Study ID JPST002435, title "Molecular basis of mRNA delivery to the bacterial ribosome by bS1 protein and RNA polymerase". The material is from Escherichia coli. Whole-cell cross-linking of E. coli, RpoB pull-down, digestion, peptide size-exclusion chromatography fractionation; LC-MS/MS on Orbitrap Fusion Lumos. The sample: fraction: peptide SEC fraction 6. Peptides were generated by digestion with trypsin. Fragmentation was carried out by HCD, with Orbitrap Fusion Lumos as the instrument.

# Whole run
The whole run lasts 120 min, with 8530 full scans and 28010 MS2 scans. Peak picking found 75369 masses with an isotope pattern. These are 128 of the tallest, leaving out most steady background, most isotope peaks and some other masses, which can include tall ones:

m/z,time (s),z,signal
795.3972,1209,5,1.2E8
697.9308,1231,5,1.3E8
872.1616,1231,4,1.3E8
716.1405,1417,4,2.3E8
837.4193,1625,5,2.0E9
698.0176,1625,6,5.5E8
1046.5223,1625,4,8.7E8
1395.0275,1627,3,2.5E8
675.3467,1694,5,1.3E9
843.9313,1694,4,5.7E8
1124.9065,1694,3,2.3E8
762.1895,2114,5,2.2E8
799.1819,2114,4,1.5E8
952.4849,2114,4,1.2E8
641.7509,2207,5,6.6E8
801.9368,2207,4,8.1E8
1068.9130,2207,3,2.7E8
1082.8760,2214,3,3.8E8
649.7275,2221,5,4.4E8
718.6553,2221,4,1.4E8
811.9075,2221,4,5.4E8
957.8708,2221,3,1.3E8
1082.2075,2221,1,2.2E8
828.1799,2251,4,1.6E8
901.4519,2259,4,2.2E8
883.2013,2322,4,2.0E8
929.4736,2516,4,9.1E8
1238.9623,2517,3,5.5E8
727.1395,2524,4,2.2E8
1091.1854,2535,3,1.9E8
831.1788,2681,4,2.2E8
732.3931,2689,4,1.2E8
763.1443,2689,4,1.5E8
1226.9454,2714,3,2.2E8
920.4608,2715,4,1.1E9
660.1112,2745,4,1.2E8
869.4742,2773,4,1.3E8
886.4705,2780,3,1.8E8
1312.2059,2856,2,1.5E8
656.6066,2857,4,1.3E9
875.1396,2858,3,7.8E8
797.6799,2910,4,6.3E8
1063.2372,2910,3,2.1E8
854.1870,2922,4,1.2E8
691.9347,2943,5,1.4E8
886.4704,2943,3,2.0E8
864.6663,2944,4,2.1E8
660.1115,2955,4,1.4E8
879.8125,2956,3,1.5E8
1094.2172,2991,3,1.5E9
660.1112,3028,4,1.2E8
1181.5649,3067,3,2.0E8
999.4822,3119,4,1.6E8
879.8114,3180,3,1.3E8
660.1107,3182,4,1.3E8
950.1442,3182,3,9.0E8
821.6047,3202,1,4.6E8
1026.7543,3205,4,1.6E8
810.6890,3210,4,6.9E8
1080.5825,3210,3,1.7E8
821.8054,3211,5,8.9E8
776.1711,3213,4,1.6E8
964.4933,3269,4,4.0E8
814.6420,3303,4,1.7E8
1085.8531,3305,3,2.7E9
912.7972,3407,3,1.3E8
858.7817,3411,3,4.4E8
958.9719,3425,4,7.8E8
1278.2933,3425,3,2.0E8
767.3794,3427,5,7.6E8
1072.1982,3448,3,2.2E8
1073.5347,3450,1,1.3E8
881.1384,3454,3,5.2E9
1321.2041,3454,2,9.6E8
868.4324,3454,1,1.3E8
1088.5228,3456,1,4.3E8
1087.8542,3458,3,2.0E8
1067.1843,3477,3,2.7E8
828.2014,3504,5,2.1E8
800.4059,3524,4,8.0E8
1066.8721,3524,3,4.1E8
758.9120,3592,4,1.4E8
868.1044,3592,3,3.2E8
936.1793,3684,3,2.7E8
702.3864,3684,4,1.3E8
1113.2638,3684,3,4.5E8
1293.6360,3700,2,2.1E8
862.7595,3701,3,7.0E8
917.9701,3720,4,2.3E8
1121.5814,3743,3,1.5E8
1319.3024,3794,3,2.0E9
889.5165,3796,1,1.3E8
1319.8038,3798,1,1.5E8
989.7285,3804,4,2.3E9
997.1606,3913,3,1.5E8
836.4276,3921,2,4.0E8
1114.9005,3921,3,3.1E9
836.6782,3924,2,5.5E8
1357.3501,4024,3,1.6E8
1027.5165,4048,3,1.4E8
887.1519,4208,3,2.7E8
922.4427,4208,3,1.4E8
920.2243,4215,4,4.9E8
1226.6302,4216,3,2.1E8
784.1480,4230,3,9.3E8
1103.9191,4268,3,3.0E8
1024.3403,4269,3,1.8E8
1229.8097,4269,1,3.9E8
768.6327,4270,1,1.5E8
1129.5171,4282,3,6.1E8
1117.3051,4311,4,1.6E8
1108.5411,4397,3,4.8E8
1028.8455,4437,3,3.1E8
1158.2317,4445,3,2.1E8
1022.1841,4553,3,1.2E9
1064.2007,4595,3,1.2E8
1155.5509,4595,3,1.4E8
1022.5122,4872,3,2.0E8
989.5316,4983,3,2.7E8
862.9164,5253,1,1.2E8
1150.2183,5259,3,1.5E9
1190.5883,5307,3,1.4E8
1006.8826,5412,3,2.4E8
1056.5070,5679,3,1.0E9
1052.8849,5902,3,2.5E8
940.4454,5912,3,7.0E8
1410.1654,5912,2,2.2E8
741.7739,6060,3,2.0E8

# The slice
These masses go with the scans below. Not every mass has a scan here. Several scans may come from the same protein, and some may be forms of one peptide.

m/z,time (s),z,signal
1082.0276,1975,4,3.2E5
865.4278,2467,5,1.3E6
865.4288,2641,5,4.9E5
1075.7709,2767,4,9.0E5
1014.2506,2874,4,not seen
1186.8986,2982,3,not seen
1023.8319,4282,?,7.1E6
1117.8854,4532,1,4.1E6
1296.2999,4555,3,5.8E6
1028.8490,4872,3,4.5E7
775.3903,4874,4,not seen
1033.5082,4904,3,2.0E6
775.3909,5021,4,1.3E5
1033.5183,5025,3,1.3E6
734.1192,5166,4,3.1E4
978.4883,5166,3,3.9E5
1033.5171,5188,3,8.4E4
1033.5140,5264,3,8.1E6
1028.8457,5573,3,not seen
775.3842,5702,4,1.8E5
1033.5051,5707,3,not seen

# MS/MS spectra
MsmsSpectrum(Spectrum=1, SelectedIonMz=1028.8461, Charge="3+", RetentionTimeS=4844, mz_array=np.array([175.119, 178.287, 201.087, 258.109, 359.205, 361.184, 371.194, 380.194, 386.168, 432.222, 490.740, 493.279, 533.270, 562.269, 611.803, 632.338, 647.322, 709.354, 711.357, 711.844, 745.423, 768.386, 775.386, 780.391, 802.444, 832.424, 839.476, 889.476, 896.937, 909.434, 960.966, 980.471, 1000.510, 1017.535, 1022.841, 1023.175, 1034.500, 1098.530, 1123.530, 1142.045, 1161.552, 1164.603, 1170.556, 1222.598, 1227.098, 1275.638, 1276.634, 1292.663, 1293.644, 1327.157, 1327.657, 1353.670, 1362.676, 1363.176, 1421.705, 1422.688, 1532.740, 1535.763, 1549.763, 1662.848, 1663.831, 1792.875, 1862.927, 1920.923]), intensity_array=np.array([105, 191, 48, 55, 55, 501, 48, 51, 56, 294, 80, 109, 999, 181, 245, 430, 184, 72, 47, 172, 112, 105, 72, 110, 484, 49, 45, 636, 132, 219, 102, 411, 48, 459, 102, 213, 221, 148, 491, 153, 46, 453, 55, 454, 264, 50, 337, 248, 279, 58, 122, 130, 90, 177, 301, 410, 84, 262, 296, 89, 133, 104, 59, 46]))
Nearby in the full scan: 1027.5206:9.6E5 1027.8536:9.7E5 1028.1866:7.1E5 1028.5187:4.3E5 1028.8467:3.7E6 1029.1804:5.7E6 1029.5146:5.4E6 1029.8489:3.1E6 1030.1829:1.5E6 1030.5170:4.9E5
Hits:
  HEIISEAEAE[Methyl]VAEIQEQFQSGLVTAGER (90%)
Explained peaks: 533.270: y5 | 889.476: y9 | 361.184: y3 | 1123.530: b10 | 802.444: y8 | 1017.535: y10 | 1222.598: b11 | 1164.603: y11 | 632.338: y6 | 980.471: b9 | 1422.688: b13 | 1276.634: b23++ | 1421.705: y13 | 1549.763: y14 | 432.222: y4 | 1293.644: b12 | 1227.098: b22++ | 1535.763: b14 | 1292.663: y12 | 611.803: b11++ | 1034.500: b18++ | 909.434: b8 | 1023.175: parent-NH3+++ | 647.322: b12++ | 562.269: b10++ | 1363.176: b25++ isotope | 711.844: b13++ | 1142.045: b20++ | 1098.530: b19++ | 1663.831: b15 | 896.937: b16++ | 1353.670: b25-H2O++ | 1327.657: b24++ isotope | 745.423: y7 | 780.391: b7 | 493.279: b4 | 768.386: b14++ | 175.119: y1 | 1792.875: b16 | 1022.841: parent-H2O+++ | 960.966: b17++ | 1362.676: b25++ | 1662.848: y15 | 1532.740: y14-NH3 | 490.740: b9++ | 775.386: y14++ | 709.354: b6 | 1862.927: y17 | 1327.157: b24++ | 386.168: int QEQ | 258.109: int QE | 1170.556: b21++ | 380.194: b3 | 201.087: int EA | 1000.510: y10-NH3 | 371.194: int EIQ | 711.357: y13++ | 1920.923: b17 | 1161.552: b21-H2O++

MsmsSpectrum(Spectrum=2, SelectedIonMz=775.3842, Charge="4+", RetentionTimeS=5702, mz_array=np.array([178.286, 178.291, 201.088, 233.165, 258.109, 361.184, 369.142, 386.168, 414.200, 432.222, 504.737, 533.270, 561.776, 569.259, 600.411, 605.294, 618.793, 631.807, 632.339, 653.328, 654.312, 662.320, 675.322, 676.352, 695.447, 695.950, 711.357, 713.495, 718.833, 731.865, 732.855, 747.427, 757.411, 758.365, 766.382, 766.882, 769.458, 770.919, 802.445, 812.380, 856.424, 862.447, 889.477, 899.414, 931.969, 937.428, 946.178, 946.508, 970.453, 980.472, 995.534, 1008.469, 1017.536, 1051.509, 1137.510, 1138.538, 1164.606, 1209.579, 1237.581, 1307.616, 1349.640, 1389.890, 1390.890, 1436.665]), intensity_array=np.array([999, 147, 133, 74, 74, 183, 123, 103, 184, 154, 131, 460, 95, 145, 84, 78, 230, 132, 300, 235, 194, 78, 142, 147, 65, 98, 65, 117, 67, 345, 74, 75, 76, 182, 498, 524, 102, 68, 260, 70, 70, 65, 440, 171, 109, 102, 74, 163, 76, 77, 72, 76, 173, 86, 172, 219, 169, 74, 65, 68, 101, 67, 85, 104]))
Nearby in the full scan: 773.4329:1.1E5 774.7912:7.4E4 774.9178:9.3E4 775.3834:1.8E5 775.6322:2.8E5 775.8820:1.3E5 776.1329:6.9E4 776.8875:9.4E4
Hits:
  HEIIS[Formyl]EAEAEVAEIQEQFQSGLVTAGER (35%)
  [Formyl]-HEIISEAEAEVAEIQEQFQSGLVTAGER (15%)
  anything else (50%)
The fragments leave the site open.
Explained peaks for the first candidate: 533.270: y5 | 889.477: y9 | 632.339: y6 | 802.445: y8 | 618.793: b11++ | 654.312: b12++ | 361.184: y3 | 1017.536: y10 | 1137.510: b10 | 1164.606: y11 | 432.222: y4 | 569.259: b10++ | 201.088: int EA | 504.737: b9++ | 931.969: y17++ | 1436.665: b13 | 386.168: int QEQ | 937.428: b8 | 980.472: a9 | 1008.469: b9 | 258.109: int QE | 1307.616: b12 | 718.833: b13++ | 1237.581: y23-NH3++ | 711.357: y13++

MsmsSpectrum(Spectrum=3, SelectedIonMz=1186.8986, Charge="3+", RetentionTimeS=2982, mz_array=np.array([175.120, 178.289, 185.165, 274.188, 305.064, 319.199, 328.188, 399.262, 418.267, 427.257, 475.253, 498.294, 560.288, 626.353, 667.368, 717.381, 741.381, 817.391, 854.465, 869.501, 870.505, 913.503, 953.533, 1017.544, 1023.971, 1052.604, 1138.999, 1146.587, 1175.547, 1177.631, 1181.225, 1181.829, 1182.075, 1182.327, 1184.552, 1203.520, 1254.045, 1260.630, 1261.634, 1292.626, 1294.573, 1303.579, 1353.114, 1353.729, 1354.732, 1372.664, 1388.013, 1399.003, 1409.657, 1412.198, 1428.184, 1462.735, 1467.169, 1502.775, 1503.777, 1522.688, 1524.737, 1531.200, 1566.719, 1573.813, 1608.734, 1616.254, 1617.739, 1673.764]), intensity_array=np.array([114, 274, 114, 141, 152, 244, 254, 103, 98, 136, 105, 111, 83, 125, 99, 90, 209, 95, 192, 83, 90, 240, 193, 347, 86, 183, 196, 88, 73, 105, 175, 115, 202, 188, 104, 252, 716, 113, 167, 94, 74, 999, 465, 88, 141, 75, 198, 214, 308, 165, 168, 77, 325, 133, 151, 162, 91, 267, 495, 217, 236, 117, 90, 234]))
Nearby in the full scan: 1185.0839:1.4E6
Hits:
  LVDVAQDLVVTEDDC[Carbamidomethyl]GTHEGIMM[Oxidation]TPVIEGGDVK (55%)
  LVDVAQDLVVTEDDC[Carbamidomethyl]GTHEGIM[Oxidation]MTPVIEGGDVK (45%)
The fragments leave the site open.
Explained peaks for the first candidate: 1303.579: y24++ | 1254.045: y23++ | 1566.719: y29++ | 1353.114: y25++ | 1467.169: y27++ | 1409.657: y26++ | 1531.200: y28++ | 328.188: b3 | 1203.520: y22++ | 913.503: y9 | 1673.764: y31++ | 741.381: b7 | 1138.999: y21++ | 953.533: b9 | 854.465: b8 | 1052.604: b10 | 1181.225: parent-NH3+++ | 1522.688: y28-NH3++ | 427.257: b4 | 626.353: b6 | 1616.254: y30++ | 185.165: a2 | 498.294: b5 | 475.253: y5 | 399.262: a4 | 1292.626: y12 | 717.381: y7 | 1023.971: y19++ | 1462.735: y14 | 1294.573: y24-H2O++

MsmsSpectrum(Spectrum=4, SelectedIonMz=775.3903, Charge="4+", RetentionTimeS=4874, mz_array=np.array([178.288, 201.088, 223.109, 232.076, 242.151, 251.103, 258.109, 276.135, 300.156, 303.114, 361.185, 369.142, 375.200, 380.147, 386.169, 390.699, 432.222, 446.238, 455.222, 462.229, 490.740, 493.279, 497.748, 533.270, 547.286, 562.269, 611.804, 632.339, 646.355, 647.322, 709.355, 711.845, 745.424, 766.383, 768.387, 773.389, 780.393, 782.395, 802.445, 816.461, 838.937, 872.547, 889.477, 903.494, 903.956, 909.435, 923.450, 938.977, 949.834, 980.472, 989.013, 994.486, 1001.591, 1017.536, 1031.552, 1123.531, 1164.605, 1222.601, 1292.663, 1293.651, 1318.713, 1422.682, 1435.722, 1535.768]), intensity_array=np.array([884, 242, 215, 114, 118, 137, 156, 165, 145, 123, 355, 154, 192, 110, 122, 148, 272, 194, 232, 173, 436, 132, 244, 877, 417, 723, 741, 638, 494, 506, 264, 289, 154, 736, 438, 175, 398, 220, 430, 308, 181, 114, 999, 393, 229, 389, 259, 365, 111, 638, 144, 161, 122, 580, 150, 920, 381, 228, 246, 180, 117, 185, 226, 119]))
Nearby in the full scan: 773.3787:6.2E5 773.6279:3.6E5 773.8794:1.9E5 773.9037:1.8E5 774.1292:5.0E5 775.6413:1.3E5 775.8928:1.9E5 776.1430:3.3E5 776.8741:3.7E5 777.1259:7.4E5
Hits:
  HEIISEAE[Methyl]AEVAEIQE[Methyl]QFQSGLVTAGER (45%)
  HEIISEAEAE[Methyl]VAEIQE[Methyl]QFQSGLVTAGER (45%)
The fragments leave the site open.
Explained peaks for the first candidate: 889.477: y9 | 1123.531: b10 | 533.270: y5 | 611.804: b11++ | 562.269: b10++ | 632.339: y6 | 1017.536: y10 | 647.322: b12++ | 768.387: b14++ | 802.445: y8 | 780.393: b7 | 1164.605: y11 | 938.977: y17++ | 361.185: y3 | 711.845: b13++ | 432.222: y4 | 709.355: b6 | 923.450: b8 | 1292.663: y12 | 497.748: b9++ | 201.088: int EA | 1222.601: b11 | 1435.722: y13 | 782.395: y14++ | 1422.682: b13 | 838.937: y15++ | 773.389: y14-H2O++ | 462.229: b8++ | 276.135: int QF | 994.486: b9 | 258.109: int AGE | 745.424: y7 | 390.699: b7++ | 300.156: int AEV | 493.279: b4 | 1535.768: b14 | 242.151: int IQ

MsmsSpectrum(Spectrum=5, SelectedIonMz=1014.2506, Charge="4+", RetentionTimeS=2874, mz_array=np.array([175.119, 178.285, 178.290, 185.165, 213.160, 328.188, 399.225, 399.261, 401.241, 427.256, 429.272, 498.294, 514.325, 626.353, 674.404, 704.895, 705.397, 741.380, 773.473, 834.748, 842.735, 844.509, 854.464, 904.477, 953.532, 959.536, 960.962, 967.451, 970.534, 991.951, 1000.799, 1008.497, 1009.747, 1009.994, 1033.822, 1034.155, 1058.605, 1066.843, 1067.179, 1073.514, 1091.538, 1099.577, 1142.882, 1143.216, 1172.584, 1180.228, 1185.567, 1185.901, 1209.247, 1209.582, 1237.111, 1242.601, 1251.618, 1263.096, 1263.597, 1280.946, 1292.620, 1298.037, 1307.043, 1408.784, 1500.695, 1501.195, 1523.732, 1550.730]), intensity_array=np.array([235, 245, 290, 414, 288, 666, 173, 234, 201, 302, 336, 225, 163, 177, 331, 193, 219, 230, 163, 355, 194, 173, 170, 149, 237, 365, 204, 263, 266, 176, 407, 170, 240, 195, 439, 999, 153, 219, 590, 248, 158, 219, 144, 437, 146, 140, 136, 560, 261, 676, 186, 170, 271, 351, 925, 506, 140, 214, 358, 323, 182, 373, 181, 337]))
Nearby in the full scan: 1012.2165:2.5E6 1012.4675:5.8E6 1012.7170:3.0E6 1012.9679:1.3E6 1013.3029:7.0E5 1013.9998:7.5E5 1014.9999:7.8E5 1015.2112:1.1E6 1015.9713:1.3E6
Hits:
  LVDVAQDLVVTEDDC[Carbamidomethyl]GTHEGIM[Oxidation]MTPVIEGGDVKEPLR (45%)
  LVDVAQDLVVTEDDC[Carbamidomethyl]GTHEGIMM[Oxidation]TPVIEGGDVKEPLR (45%)
The fragments leave the site open.
Explained peaks for the first candidate: 1263.597: y23-NH3++ isotope | 328.188: b3 | 185.165: a2 | 1263.096: y23-NH3++ | 1408.784: y13 | 427.256: b4 | 213.160: b2 | 970.534: y9 | 1009.747: parent-H2O++++ | 953.532: b9 | 175.119: y1 | 399.261: a4 | 741.380: b7 | 498.294: b5 | 1099.577: y10 | 705.397: y13++ isotope | 1009.994: parent-NH3++++ | 704.895: y13++ | 626.353: b6 | 399.225: int VIEG | 854.464: b8

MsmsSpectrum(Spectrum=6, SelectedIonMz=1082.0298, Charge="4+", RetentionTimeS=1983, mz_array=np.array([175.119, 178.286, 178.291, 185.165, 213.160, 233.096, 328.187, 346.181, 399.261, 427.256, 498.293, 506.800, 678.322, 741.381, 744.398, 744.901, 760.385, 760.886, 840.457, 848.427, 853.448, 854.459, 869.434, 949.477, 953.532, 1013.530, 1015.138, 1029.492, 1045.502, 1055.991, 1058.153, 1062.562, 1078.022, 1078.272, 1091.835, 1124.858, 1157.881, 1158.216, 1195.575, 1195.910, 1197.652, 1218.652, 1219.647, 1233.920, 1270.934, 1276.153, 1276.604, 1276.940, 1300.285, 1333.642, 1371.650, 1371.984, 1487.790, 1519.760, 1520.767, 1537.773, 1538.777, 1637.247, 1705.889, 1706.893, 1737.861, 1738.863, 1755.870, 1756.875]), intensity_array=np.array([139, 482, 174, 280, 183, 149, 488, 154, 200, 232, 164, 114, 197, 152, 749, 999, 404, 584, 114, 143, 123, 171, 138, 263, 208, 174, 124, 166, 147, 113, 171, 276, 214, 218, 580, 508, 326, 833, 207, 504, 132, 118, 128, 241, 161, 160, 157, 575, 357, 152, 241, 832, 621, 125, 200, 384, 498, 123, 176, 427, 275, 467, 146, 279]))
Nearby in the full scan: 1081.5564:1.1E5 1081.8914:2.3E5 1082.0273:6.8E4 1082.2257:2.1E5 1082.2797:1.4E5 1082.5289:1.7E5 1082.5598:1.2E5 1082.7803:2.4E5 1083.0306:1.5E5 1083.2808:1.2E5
Hits:
  LVDVAQDLVVTEDDC[Carbamidomethyl]GTHEGIMM[Oxidation]TPVIEGGDVKEPLRDR (45%)
  LVDVAQDLVVTEDDC[Carbamidomethyl]GTHEGIM[Oxidation]MTPVIEGGDVKEPLRDR (45%)
The fragments leave the site open.
Explained peaks for the first candidate: 1158.216: y31+++ isotope | 1371.984: y37+++ isotope | 1091.835: y29+++ | 1276.940: y34+++ isotope | 1124.858: y30+++ | 1195.910: y32+++ isotope | 328.187: b3 | 1300.285: y35+++ | 1157.881: y31+++ | 185.165: a2 | 1371.650: y37+++ | 1233.920: y33+++ | 427.256: b4 | 953.532: b9 | 1195.575: y32+++ | 399.261: a4 | 213.160: b2 | 854.459: b8 | 1058.153: y28+++ | 498.293: b5 | 1276.604: y34+++ | 741.381: b7 | 175.119: y1 | 1015.138: y27+++ | 1637.247: y29++ | 840.457: y15++ | 506.800: y8++

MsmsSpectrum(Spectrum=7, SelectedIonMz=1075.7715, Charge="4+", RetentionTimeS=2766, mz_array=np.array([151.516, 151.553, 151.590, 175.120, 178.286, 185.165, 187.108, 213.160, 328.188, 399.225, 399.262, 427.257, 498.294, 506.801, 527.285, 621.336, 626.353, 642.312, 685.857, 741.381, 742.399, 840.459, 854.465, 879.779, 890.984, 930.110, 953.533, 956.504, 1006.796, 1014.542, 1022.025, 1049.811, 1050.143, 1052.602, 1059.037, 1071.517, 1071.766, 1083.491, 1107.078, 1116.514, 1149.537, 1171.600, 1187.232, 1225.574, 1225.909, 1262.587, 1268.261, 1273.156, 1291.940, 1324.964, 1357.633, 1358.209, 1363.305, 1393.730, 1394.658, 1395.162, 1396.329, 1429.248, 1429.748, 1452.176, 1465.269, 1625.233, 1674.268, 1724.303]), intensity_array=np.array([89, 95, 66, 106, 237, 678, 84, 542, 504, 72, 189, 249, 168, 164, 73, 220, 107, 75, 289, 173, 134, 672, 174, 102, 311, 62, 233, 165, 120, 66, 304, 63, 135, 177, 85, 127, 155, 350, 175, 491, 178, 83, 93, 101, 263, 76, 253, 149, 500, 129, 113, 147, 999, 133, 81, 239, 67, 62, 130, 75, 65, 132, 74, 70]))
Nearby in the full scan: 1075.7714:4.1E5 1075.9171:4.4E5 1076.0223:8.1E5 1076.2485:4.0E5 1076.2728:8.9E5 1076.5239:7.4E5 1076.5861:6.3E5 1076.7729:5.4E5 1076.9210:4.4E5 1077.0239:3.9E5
Hits:
  LVDVAQDLVVTEDDC[Trioxidation]GTHEGIMMTPVIEGGDVKEPLRDR (85%)
  anything else (15%)
Explained peaks: 1363.305: y37+++ | 185.165: a2 | 840.459: y15++ | 213.160: b2 | 328.188: b3 | 1291.940: y35+++ | 1116.514: y30+++ | 1083.491: y29+++ | 890.984: y16++ | 1022.025: y18++ | 685.857: y12++ | 1225.909: y33+++ isotope | 1268.261: y34+++ | 427.257: b4 | 1395.162: y25++ isotope | 953.533: b9 | 621.336: y11++ | 399.262: a4 | 1149.537: y31+++ | 1052.602: b10 | 1107.078: y20++ | 854.465: b8 | 741.381: b7 | 498.294: b5 | 956.504: y17++ | 506.801: y8++ | 1071.766: parent-NH3++++ isotope | 1050.143: y28+++ isotope | 742.399: y13++ | 1324.964: y36+++ | 1071.517: parent-NH3++++ | 1006.796: y27+++ | 626.353: b6 | 175.120: y1 | 879.779: y24+++ | 1225.574: y33+++ | 1187.232: y32+++ | 1171.600: y21++ | 1394.658: y25++ | 1452.176: y26++ | 1674.268: y30++ | 399.225: int VIEG | 1396.329: y38+++ | 1049.811: y28+++ | 930.110: y25+++

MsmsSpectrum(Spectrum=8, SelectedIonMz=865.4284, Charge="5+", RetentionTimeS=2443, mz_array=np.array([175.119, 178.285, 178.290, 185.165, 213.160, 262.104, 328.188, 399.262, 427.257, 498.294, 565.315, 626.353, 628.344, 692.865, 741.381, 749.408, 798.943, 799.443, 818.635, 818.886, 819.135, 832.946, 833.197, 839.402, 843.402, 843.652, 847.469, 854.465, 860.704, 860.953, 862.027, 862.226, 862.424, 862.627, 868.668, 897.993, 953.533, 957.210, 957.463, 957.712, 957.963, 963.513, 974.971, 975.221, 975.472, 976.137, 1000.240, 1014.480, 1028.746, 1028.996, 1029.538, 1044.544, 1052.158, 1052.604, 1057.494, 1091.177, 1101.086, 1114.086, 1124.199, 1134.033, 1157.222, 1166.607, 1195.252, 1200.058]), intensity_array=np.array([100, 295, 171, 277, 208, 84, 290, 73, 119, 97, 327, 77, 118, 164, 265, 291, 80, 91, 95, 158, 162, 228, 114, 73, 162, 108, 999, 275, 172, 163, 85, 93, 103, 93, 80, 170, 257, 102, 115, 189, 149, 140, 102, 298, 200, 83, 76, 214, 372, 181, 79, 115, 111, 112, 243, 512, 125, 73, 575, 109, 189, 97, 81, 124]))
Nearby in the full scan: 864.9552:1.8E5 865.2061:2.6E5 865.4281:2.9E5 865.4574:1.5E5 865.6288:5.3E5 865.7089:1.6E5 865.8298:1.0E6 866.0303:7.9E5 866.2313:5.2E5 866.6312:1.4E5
Hits:
  LVDVAQDLVVTEDDC[Carbamidomethyl]GTHEGIMMTPVIEGGDVKE[Methyl]PLRDR (45%)
  LVDVAQDLVVTEDDC[Carbamidomethyl]GTHEGIMMTPVIEGGDVKEPLR[Methyl]DR (20%)
  LVDVAQDLVVTEDDC[Carbamidomethyl]GTHEGIMMTPVIEGGDVKEPLRD[Methyl]R (20%)
  anything else (15%)
The fragments leave the site open.
Explained peaks for the first candidate: 847.469: y15++ | 1124.199: y30+++ | 1091.177: y29+++ | 565.315: y15+++ | 749.408: y13++ | 328.188: b3 | 185.165: a2 | 854.465: b8 | 741.381: b7 | 953.533: b9 | 1057.494: y28+++ | 1014.480: y27+++ | 213.160: b2 | 1157.222: y31+++ | 897.993: y16++ | 692.865: y12++ | 963.513: y17++ | 427.257: b4 | 628.344: y11++ | 1052.604: b10 | 1134.033: b21++ | 862.424: parent-NH3^5 2nd isotope | 175.119: y1 | 498.294: b5 | 862.627: parent-NH3^5 3rd isotope | 862.226: parent-NH3^5 isotope | 799.443: y6 | 862.027: parent-NH3^5 | 976.137: y26+++ | 798.943: y14++ | 626.353: b6 | 399.262: a4 | 1114.086: y20++

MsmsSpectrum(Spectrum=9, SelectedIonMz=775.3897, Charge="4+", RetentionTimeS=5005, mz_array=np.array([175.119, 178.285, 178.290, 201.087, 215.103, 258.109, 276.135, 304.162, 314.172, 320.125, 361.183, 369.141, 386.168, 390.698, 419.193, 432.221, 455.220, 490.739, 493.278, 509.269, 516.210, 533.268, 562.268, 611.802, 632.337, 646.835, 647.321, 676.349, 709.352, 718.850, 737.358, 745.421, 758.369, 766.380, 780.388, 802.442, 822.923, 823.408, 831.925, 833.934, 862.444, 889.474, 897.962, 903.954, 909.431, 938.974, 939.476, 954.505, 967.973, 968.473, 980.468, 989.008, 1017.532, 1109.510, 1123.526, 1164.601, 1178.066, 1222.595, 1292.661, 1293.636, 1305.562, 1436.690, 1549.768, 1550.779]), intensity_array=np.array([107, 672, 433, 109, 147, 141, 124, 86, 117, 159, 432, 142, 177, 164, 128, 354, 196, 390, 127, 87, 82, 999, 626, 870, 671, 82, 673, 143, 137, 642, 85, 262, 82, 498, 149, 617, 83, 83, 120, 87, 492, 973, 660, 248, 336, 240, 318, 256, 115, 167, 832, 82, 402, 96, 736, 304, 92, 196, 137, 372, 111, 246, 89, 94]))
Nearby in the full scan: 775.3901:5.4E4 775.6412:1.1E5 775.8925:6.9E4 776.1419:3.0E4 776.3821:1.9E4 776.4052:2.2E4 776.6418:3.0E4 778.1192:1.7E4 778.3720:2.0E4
Relative to scan 1, the neutral mass is about 14.01 Da heavier. Recurring here: that scan's y5, y6, y7, y8, y9, y10, y11 and y12. Moved by the same mass, divided by the ion's charge: scan 1's b13 to 1436.690, b13++ to 718.850, b14 to 1549.768, b17++ to 967.973.
Hits:
  HEIISEAEAE[Methyl]VAE[Methyl]IQEQFQSGLVTAGER (90%)
Explained peaks: 533.268: y5 | 889.474: y9 | 611.802: b11++ | 980.468: b9 | 1123.526: b10 | 647.321: b12++ | 632.337: y6 | 718.850: b13++ | 562.268: b10++ | 802.442: y8 | 766.380: b14-H2O++ | 361.183: y3 | 1017.532: y10 | 490.739: b9++ | 1293.636: b12 | 432.221: y4 | 909.431: b8 | 939.476: y17++ isotope | 1164.601: y11 | 745.421: y7 | 1436.690: b13 | 938.974: y17++ | 1222.595: b11 | 455.220: b8++ | 386.168: int QEQ | 968.473: b17++ isotope | 390.698: b7++ | 780.388: b7 | 215.103: int AE[Methyl] | 258.109: int QE | 709.352: b6 | 1292.661: y12 | 493.278: b4 | 276.135: int QF | 831.925: y15++ | 314.172: int AE[Methyl]V | 967.973: b17++ | 201.087: int EA | 175.119: y1 | 1550.779: b14 isotope | 1549.768: b14 | 509.269: y10++ | 304.162: y2 | 822.923: y15-H2O++ | 823.408: y15-NH3++ | 646.835: y12++

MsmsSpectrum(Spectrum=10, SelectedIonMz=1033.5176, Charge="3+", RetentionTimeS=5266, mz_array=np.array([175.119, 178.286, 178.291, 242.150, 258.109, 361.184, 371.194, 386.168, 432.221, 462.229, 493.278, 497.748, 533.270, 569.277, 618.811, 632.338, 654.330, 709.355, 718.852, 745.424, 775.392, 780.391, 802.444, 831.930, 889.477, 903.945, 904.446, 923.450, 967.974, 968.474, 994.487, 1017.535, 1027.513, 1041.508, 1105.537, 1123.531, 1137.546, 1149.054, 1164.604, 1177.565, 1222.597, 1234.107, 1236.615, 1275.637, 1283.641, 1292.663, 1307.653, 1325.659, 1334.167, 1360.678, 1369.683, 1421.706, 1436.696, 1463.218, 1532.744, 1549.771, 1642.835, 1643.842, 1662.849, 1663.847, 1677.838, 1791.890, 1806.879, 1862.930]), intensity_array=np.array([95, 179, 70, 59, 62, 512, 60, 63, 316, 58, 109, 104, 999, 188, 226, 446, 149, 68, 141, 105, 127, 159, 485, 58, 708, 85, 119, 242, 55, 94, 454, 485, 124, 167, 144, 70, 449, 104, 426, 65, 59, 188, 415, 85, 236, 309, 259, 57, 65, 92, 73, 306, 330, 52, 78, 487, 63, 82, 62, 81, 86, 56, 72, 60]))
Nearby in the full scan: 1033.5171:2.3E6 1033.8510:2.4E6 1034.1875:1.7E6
Same neutral mass as scan 9, in a different charge state, but 4 min later. A modification may sit on another residue here, which would move the fragments between the two sites. Recurring here: scan 9's y6, y7, y8, y9, y10, y11, y12 and y15++.
Hits:
  HEIISEAE[Methyl]AE[Methyl]VAEIQEQFQSGLVTAGER (90%)
Explained peaks: 533.270: y5 | 889.477: y9 | 361.184: y3 | 1549.771: b14 | 802.444: y8 | 1017.535: y10 | 994.487: b9 | 1137.546: b10 | 632.338: y6 | 1164.604: y11 | 1236.615: b11 | 1436.696: b13 | 432.221: y4 | 1292.663: y12 | 1421.706: y13 | 1307.653: b12 | 923.450: b8 | 1283.641: b23++ | 618.811: b11++ | 1234.107: b22++ | 569.277: b10++ | 1041.508: b18++ | 780.391: b7 | 654.330: b12++ | 1105.537: b19++ | 718.852: b13++ | 775.392: b14++ | 1027.513: parent-H2O+++ | 904.446: b16++ isotope | 493.278: b4 | 745.424: y7 | 1149.054: b20++ | 497.748: b9++ | 175.119: y1 | 968.474: b17++ isotope | 1360.678: b25-H2O++ | 1677.838: b15 | 903.945: b16++ | 1275.637: y12-NH3 | 1663.847: y15 isotope | 1532.744: y14-NH3 | 1369.683: b25++ | 1806.879: b16 | 709.355: b6 | 1334.167: b24++ | 1177.565: b21++ | 386.168: int QEQ | 258.109: int QE | 1662.849: y15 | 1862.930: y17 | 371.194: int EIQ | 242.150: int IQ | 831.930: y15++ | 462.229: b8++ | 1325.659: b24-NH3++ | 1791.890: y16 | 967.974: b17++

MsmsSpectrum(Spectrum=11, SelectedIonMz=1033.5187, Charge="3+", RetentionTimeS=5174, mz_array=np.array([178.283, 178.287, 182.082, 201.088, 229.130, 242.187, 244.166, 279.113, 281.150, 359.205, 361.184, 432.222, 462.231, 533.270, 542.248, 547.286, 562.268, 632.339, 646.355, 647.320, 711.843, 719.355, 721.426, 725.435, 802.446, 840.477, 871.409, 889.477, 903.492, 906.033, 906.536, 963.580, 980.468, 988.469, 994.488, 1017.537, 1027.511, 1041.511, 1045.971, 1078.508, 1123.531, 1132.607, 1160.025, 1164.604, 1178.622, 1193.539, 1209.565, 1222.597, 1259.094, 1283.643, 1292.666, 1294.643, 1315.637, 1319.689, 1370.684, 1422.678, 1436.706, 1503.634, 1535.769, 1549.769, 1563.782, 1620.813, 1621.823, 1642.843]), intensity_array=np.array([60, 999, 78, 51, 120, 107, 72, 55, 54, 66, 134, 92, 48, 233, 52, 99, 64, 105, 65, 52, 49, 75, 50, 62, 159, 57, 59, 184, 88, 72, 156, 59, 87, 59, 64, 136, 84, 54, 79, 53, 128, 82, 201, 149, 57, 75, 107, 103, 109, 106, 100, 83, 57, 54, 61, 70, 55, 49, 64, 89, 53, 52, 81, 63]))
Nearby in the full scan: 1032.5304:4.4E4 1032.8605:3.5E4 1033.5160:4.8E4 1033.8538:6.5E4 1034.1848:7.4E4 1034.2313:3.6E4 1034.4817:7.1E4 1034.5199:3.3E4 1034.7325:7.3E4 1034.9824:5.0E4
Hits:
  HEIISEAE[Methyl]AEVAEIQE[Methyl]QFQSGLVTAGER (25%)
  HEIISE[Methyl]AEAEVAEIQE[Methyl]QFQSGLVTAGER (25%)
  HE[Methyl]IISEAEAEVAEIQE[Methyl]QFQSGLVTAGER (25%)
  HEIISEAEAE[Methyl]VAEIQE[Methyl]QFQSGLVTAGER (5%)
  anything else (20%)
The fragments leave the site open.
Explained peaks for the first candidate: 533.270: y5 | 889.477: y9 | 802.446: y8 | 1164.604: y11 | 1017.537: y10 | 361.184: y3 | 1123.531: b10 | 1283.643: b23++ | 632.339: y6 | 1222.597: b11 | 1292.666: y12 | 432.222: y4 | 1549.769: parent++ | 1027.511: parent-H2O+++ | 1294.643: y24-H2O++ | 1422.678: b13 | 994.488: b9 | 1535.769: b14 | 562.268: b10++ | 1041.511: b18++ | 1563.782: y14 | 647.320: b12++ | 711.843: b13++ | 462.231: b8++

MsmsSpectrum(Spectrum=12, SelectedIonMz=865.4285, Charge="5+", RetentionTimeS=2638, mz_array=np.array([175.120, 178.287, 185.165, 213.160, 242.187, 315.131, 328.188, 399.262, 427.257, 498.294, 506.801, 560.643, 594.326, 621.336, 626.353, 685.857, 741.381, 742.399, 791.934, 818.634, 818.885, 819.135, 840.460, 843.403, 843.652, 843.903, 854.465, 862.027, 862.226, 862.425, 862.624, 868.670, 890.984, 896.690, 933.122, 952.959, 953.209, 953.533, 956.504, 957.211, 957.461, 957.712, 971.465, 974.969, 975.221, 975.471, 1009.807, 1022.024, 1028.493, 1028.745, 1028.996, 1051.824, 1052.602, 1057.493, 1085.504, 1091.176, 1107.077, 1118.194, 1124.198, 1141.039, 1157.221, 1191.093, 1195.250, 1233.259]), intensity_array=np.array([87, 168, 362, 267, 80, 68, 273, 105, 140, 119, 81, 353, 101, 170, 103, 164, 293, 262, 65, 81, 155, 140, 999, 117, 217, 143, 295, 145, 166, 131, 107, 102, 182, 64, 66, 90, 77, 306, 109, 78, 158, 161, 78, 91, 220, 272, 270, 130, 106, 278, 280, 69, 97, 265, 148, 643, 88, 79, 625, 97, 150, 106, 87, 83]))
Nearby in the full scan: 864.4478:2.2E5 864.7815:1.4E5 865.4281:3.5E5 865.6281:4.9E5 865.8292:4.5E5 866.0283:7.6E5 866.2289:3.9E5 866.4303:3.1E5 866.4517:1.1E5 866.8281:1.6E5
Hits:
  LVDVAQDLVVTE[Methyl]DDC[Carbamidomethyl]GTHEGIMMTPVIEGGDVKEPLRDR (30%)
  LVDVAQDLVVTEDDC[Carbamidomethyl]GTHE[Methyl]GIMMTPVIEGGDVKEPLRDR (25%)
  LVDVAQDLVVTED[Methyl]DC[Carbamidomethyl]GTHEGIMMTPVIEGGDVKEPLRDR (15%)
  LVDVAQDLVVTEDD[Methyl]C[Carbamidomethyl]GTHEGIMMTPVIEGGDVKEPLRDR (15%)
  anything else (15%)
The fragments leave the site open.
Explained peaks for the first candidate: 840.460: y15++ | 1091.176: y29+++ | 1124.198: y30+++ | 185.165: a2 | 560.643: y15+++ | 953.533: b9 | 854.465: b8 | 741.381: b7 | 328.188: b3 | 1009.807: y27+++ | 213.160: b2 | 1057.493: y28+++ | 742.399: y13++ | 890.984: y16++ | 621.336: y11++ | 862.226: parent-NH3^5 isotope | 685.857: y12++ | 1157.221: y31+++ | 862.027: parent-NH3^5 | 427.257: b4 | 862.425: parent-NH3^5 2nd isotope | 1022.024: y18++ | 498.294: b5 | 956.504: y17++ | 862.624: parent-NH3^5 3rd isotope | 399.262: a4 | 626.353: b6 | 594.326: y16+++ | 1052.602: b10 | 1141.039: b21++ | 1107.077: y20++ | 175.120: y1 | 1233.259: y33+++ | 506.801: y8++ | 971.465: y26+++ | 315.131: int AQD | 933.122: y25+++ | 791.934: y14++

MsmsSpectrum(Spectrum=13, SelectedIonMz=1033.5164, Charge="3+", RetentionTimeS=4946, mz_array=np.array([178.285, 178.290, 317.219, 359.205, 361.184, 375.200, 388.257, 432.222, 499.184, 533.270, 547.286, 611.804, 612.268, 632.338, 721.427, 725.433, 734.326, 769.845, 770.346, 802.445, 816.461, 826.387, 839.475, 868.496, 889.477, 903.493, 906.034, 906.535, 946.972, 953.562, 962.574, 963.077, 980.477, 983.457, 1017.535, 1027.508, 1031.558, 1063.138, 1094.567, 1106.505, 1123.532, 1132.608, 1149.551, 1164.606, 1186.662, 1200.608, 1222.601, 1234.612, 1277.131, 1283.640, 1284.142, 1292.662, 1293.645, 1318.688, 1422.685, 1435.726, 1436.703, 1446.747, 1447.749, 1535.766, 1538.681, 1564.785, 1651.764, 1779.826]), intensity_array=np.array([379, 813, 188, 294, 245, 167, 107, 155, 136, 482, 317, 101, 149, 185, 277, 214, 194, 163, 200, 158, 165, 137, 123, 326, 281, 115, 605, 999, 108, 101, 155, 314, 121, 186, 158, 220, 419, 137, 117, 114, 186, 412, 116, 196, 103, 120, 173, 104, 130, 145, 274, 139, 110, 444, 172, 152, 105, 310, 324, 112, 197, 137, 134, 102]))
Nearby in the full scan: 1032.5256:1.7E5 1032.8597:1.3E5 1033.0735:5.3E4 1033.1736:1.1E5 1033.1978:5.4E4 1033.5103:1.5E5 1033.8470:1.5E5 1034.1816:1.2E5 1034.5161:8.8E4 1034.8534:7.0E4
Same neutral mass as scan 9, in a different charge state. A modification may sit on another residue here, which would move the fragments between the two sites. Shared peaks include that scan's y4, y5, y6, y8, y9, y10, y11 and y12.
Hits:
  HEIISEAEAE[Methyl]VAEIQE[Methyl]QFQSGLVTAGER (75%)
  anything else (25%)
Explained peaks: 533.270: y5 | 889.477: y9 | 1284.142: b23++ isotope | 361.184: y3 | 1027.508: parent-H2O+++ | 1164.606: y11 | 1123.532: b10 | 632.338: y6 | 1222.601: b11 | 1422.685: b13 | 1017.535: y10 | 802.445: y8 | 432.222: y4 | 1435.726: y13 | 1283.640: b23++ | 1292.662: y12 | 980.477: b9 | 1535.766: b14 | 1293.645: b12 | 611.804: b11++

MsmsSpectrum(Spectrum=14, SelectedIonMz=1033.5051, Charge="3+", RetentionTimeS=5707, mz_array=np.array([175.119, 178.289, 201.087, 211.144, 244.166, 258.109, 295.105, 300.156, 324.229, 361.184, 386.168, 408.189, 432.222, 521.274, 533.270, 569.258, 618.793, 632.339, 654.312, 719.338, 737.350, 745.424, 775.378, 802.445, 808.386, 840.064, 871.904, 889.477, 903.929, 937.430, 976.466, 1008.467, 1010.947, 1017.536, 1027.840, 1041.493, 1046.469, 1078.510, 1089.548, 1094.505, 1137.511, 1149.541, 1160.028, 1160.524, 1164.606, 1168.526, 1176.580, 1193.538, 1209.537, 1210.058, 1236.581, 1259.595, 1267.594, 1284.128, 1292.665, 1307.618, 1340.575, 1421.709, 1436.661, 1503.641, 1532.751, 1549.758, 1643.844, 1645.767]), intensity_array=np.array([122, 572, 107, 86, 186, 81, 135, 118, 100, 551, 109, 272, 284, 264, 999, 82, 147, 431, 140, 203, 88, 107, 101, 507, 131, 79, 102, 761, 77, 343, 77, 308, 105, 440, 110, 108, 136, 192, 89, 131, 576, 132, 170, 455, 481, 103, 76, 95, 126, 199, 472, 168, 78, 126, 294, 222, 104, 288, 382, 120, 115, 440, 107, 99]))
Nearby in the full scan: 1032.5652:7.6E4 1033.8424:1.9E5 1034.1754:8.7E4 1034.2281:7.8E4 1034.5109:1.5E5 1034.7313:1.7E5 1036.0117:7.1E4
Hits:
  [Formyl]-HEIISEAEAEVAEIQEQFQSGLVTAGER (25%)
  anything else (75%)
Explained peaks: 533.270: y5 | 889.477: y9 | 1137.511: b10 | 361.184: y3 | 802.445: y8 | 1164.606: y11 | 1236.581: b11 | 1017.536: y10 | 1549.758: parent++ | 632.339: y6 | 1436.661: b13 | 937.430: b8 | 1008.467: b9 | 1292.665: y12 | 1421.709: y13 | 432.222: y4 | 408.189: b3 | 521.274: b4 | 1307.618: b12 | 719.338: b6-H2O | 618.793: b11++ | 654.312: b12++ | 295.105: b2 | 808.386: b7 | 175.119: y1 | 300.156: int AEV | 1532.751: y14-NH3 | 1027.840: parent-NH3+++ | 386.168: int QEQ | 1041.493: b18++ | 201.087: int EA | 745.424: y7 | 775.378: b14++ | 737.350: b6 | 569.258: b10++ | 258.109: int QE | 903.929: b16++

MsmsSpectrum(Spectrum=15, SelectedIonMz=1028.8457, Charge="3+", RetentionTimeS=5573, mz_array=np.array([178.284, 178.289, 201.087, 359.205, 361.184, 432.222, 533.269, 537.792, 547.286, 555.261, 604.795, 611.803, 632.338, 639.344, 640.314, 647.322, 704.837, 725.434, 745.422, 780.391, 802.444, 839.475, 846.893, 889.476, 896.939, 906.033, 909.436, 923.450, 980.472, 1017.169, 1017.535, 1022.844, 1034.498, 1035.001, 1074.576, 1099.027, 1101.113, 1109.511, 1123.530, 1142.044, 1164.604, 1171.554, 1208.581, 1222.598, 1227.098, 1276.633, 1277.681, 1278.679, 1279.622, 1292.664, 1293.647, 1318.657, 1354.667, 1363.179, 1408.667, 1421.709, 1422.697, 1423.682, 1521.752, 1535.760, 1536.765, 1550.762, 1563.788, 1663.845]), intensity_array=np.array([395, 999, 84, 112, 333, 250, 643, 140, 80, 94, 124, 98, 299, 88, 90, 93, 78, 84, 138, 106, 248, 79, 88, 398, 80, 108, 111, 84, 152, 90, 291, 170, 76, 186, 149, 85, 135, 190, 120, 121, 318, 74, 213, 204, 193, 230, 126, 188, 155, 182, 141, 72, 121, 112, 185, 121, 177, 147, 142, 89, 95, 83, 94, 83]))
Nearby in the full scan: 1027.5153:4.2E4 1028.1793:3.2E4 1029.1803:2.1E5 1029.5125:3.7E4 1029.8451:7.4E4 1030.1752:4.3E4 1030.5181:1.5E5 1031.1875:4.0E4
Hits: not identified

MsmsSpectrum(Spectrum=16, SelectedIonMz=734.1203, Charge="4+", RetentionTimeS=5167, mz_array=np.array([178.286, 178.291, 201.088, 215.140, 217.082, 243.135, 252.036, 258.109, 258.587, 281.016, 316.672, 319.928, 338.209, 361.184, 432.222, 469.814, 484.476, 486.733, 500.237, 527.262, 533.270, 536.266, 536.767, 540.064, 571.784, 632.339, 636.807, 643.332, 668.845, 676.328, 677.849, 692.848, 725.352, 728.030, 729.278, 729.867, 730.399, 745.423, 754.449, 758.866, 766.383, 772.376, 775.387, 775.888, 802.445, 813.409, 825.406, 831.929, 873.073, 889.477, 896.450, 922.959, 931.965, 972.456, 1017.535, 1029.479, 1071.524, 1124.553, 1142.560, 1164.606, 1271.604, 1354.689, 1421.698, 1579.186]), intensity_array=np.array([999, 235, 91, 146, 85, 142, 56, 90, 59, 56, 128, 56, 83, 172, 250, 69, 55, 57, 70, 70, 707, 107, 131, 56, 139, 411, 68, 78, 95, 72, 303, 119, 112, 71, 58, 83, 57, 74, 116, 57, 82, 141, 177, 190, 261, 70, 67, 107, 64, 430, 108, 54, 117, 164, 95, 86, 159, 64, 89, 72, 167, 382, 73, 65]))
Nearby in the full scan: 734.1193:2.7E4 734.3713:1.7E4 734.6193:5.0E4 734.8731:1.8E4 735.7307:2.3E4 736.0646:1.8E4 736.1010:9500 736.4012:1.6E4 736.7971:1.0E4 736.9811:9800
Relative to scan 1, the neutral mass is about 151.06 Da lighter. The peaks in common include scan 1's y6, y7, y8, y9, y10, y11, y13 and y14++. Shifted by that mass: scan 1's b10 to 972.456 (b9 here), b11 to 1071.524 (b10 here), b12 to 1142.560 (b11 here), b13 to 1271.604 (b12 here).
Hits:
  EIISEAEAEVAEIQEQFQSGLVTAGER (99%)
Explained peaks: 533.270: y5 | 889.477: y9 | 632.339: y6 | 802.445: y8 | 432.222: y4 | 775.888: y14++ isotope | 775.387: y14++ | 361.184: y3 | 1271.604: b12 | 972.456: b9 | 1071.524: b10 | 215.140: a2 | 243.135: b2 | 772.376: b7 | 316.672: y6++ | 931.965: y17++ | 896.450: y16++ | 831.929: y15++ | 1017.535: y10 | 201.088: int EA | 258.109: int QE | 1142.560: b11 | 217.082: int SE | 338.209: b3-H2O | 729.867: parent-NH3++++ | 766.383: y14-H2O++ | 643.332: b6 | 745.423: y7 | 1421.698: y13 | 1164.606: y11 | 500.237: int EIQE | 825.406: b8-H2O | 1124.553: b11-H2O | 922.959: y17-H2O++

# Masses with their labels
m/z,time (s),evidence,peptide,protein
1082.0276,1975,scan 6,LVDVAQDLVVTEDDC[Carbamidomethyl]GTHEGIMM[Oxidation]TPVIEGGDVKEPLRDR (site uncertain),rpoC
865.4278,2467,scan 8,LVDVAQDLVVTEDDC[Carbamidomethyl]GTHEGIMMTPVIEGGDVKE[Methyl]PLRDR (site uncertain),rpoC
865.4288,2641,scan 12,LVDVAQDLVVTE[Methyl]DDC[Carbamidomethyl]GTHEGIMMTPVIEGGDVKEPLRDR (site uncertain),rpoC
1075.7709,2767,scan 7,LVDVAQDLVVTEDDC[Trioxidation]GTHEGIMMTPVIEGGDVKEPLRDR,rpoC
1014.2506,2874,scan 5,LVDVAQDLVVTEDDC[Carbamidomethyl]GTHEGIM[Oxidation]MTPVIEGGDVKEPLR (site uncertain),rpoC
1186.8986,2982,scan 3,LVDVAQDLVVTEDDC[Carbamidomethyl]GTHEGIMM[Oxidation]TPVIEGGDVK (site uncertain),rpoC
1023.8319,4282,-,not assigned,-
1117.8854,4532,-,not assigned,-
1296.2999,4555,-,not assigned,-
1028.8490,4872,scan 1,HEIISEAEAE[Methyl]VAEIQEQFQSGLVTAGER,rpoC
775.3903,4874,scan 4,HEIISEAE[Methyl]AEVAEIQE[Methyl]QFQSGLVTAGER (site uncertain),rpoC
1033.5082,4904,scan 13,HEIISEAEAE[Methyl]VAEIQE[Methyl]QFQSGLVTAGER (uncertain),"rpoC, if the peptide is right"
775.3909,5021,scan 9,HEIISEAEAE[Methyl]VAE[Methyl]IQEQFQSGLVTAGER,rpoC
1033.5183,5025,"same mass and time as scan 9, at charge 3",HEIISEAEAE[Methyl]VAE[Methyl]IQEQFQSGLVTAGER,rpoC
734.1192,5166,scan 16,EIISEAEAEVAEIQEQFQSGLVTAGER,rpoC
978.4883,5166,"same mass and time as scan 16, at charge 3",EIISEAEAEVAEIQEQFQSGLVTAGER,rpoC
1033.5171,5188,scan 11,HEIISEAE[Methyl]AEVAEIQE[Methyl]QFQSGLVTAGER (site uncertain),rpoC
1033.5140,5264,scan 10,HEIISEAE[Methyl]AE[Methyl]VAEIQEQFQSGLVTAGER,rpoC
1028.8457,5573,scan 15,not assigned,-
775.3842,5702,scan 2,HEIIS[Formyl]EAEAEVAEIQEQFQSGLVTAGER (only a guess),"rpoC, if the peptide is right"
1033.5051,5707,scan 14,[Formyl]-HEIISEAEAEVAEIQEQFQSGLVTAGER (only a guess),"rpoC, if the peptide is right"

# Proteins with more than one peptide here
- Scans 1, 3, 4, 5, 6, 7, 8, 9, 10, 11, 12 and 16: 5 peptides of DNA-directed RNA polymerase subunit beta' (rpoC, P0A8T8). These scans cover residues 651-678 and 800-838 of its 1407 residues. Scans 2, 13 and 14 may belong here too.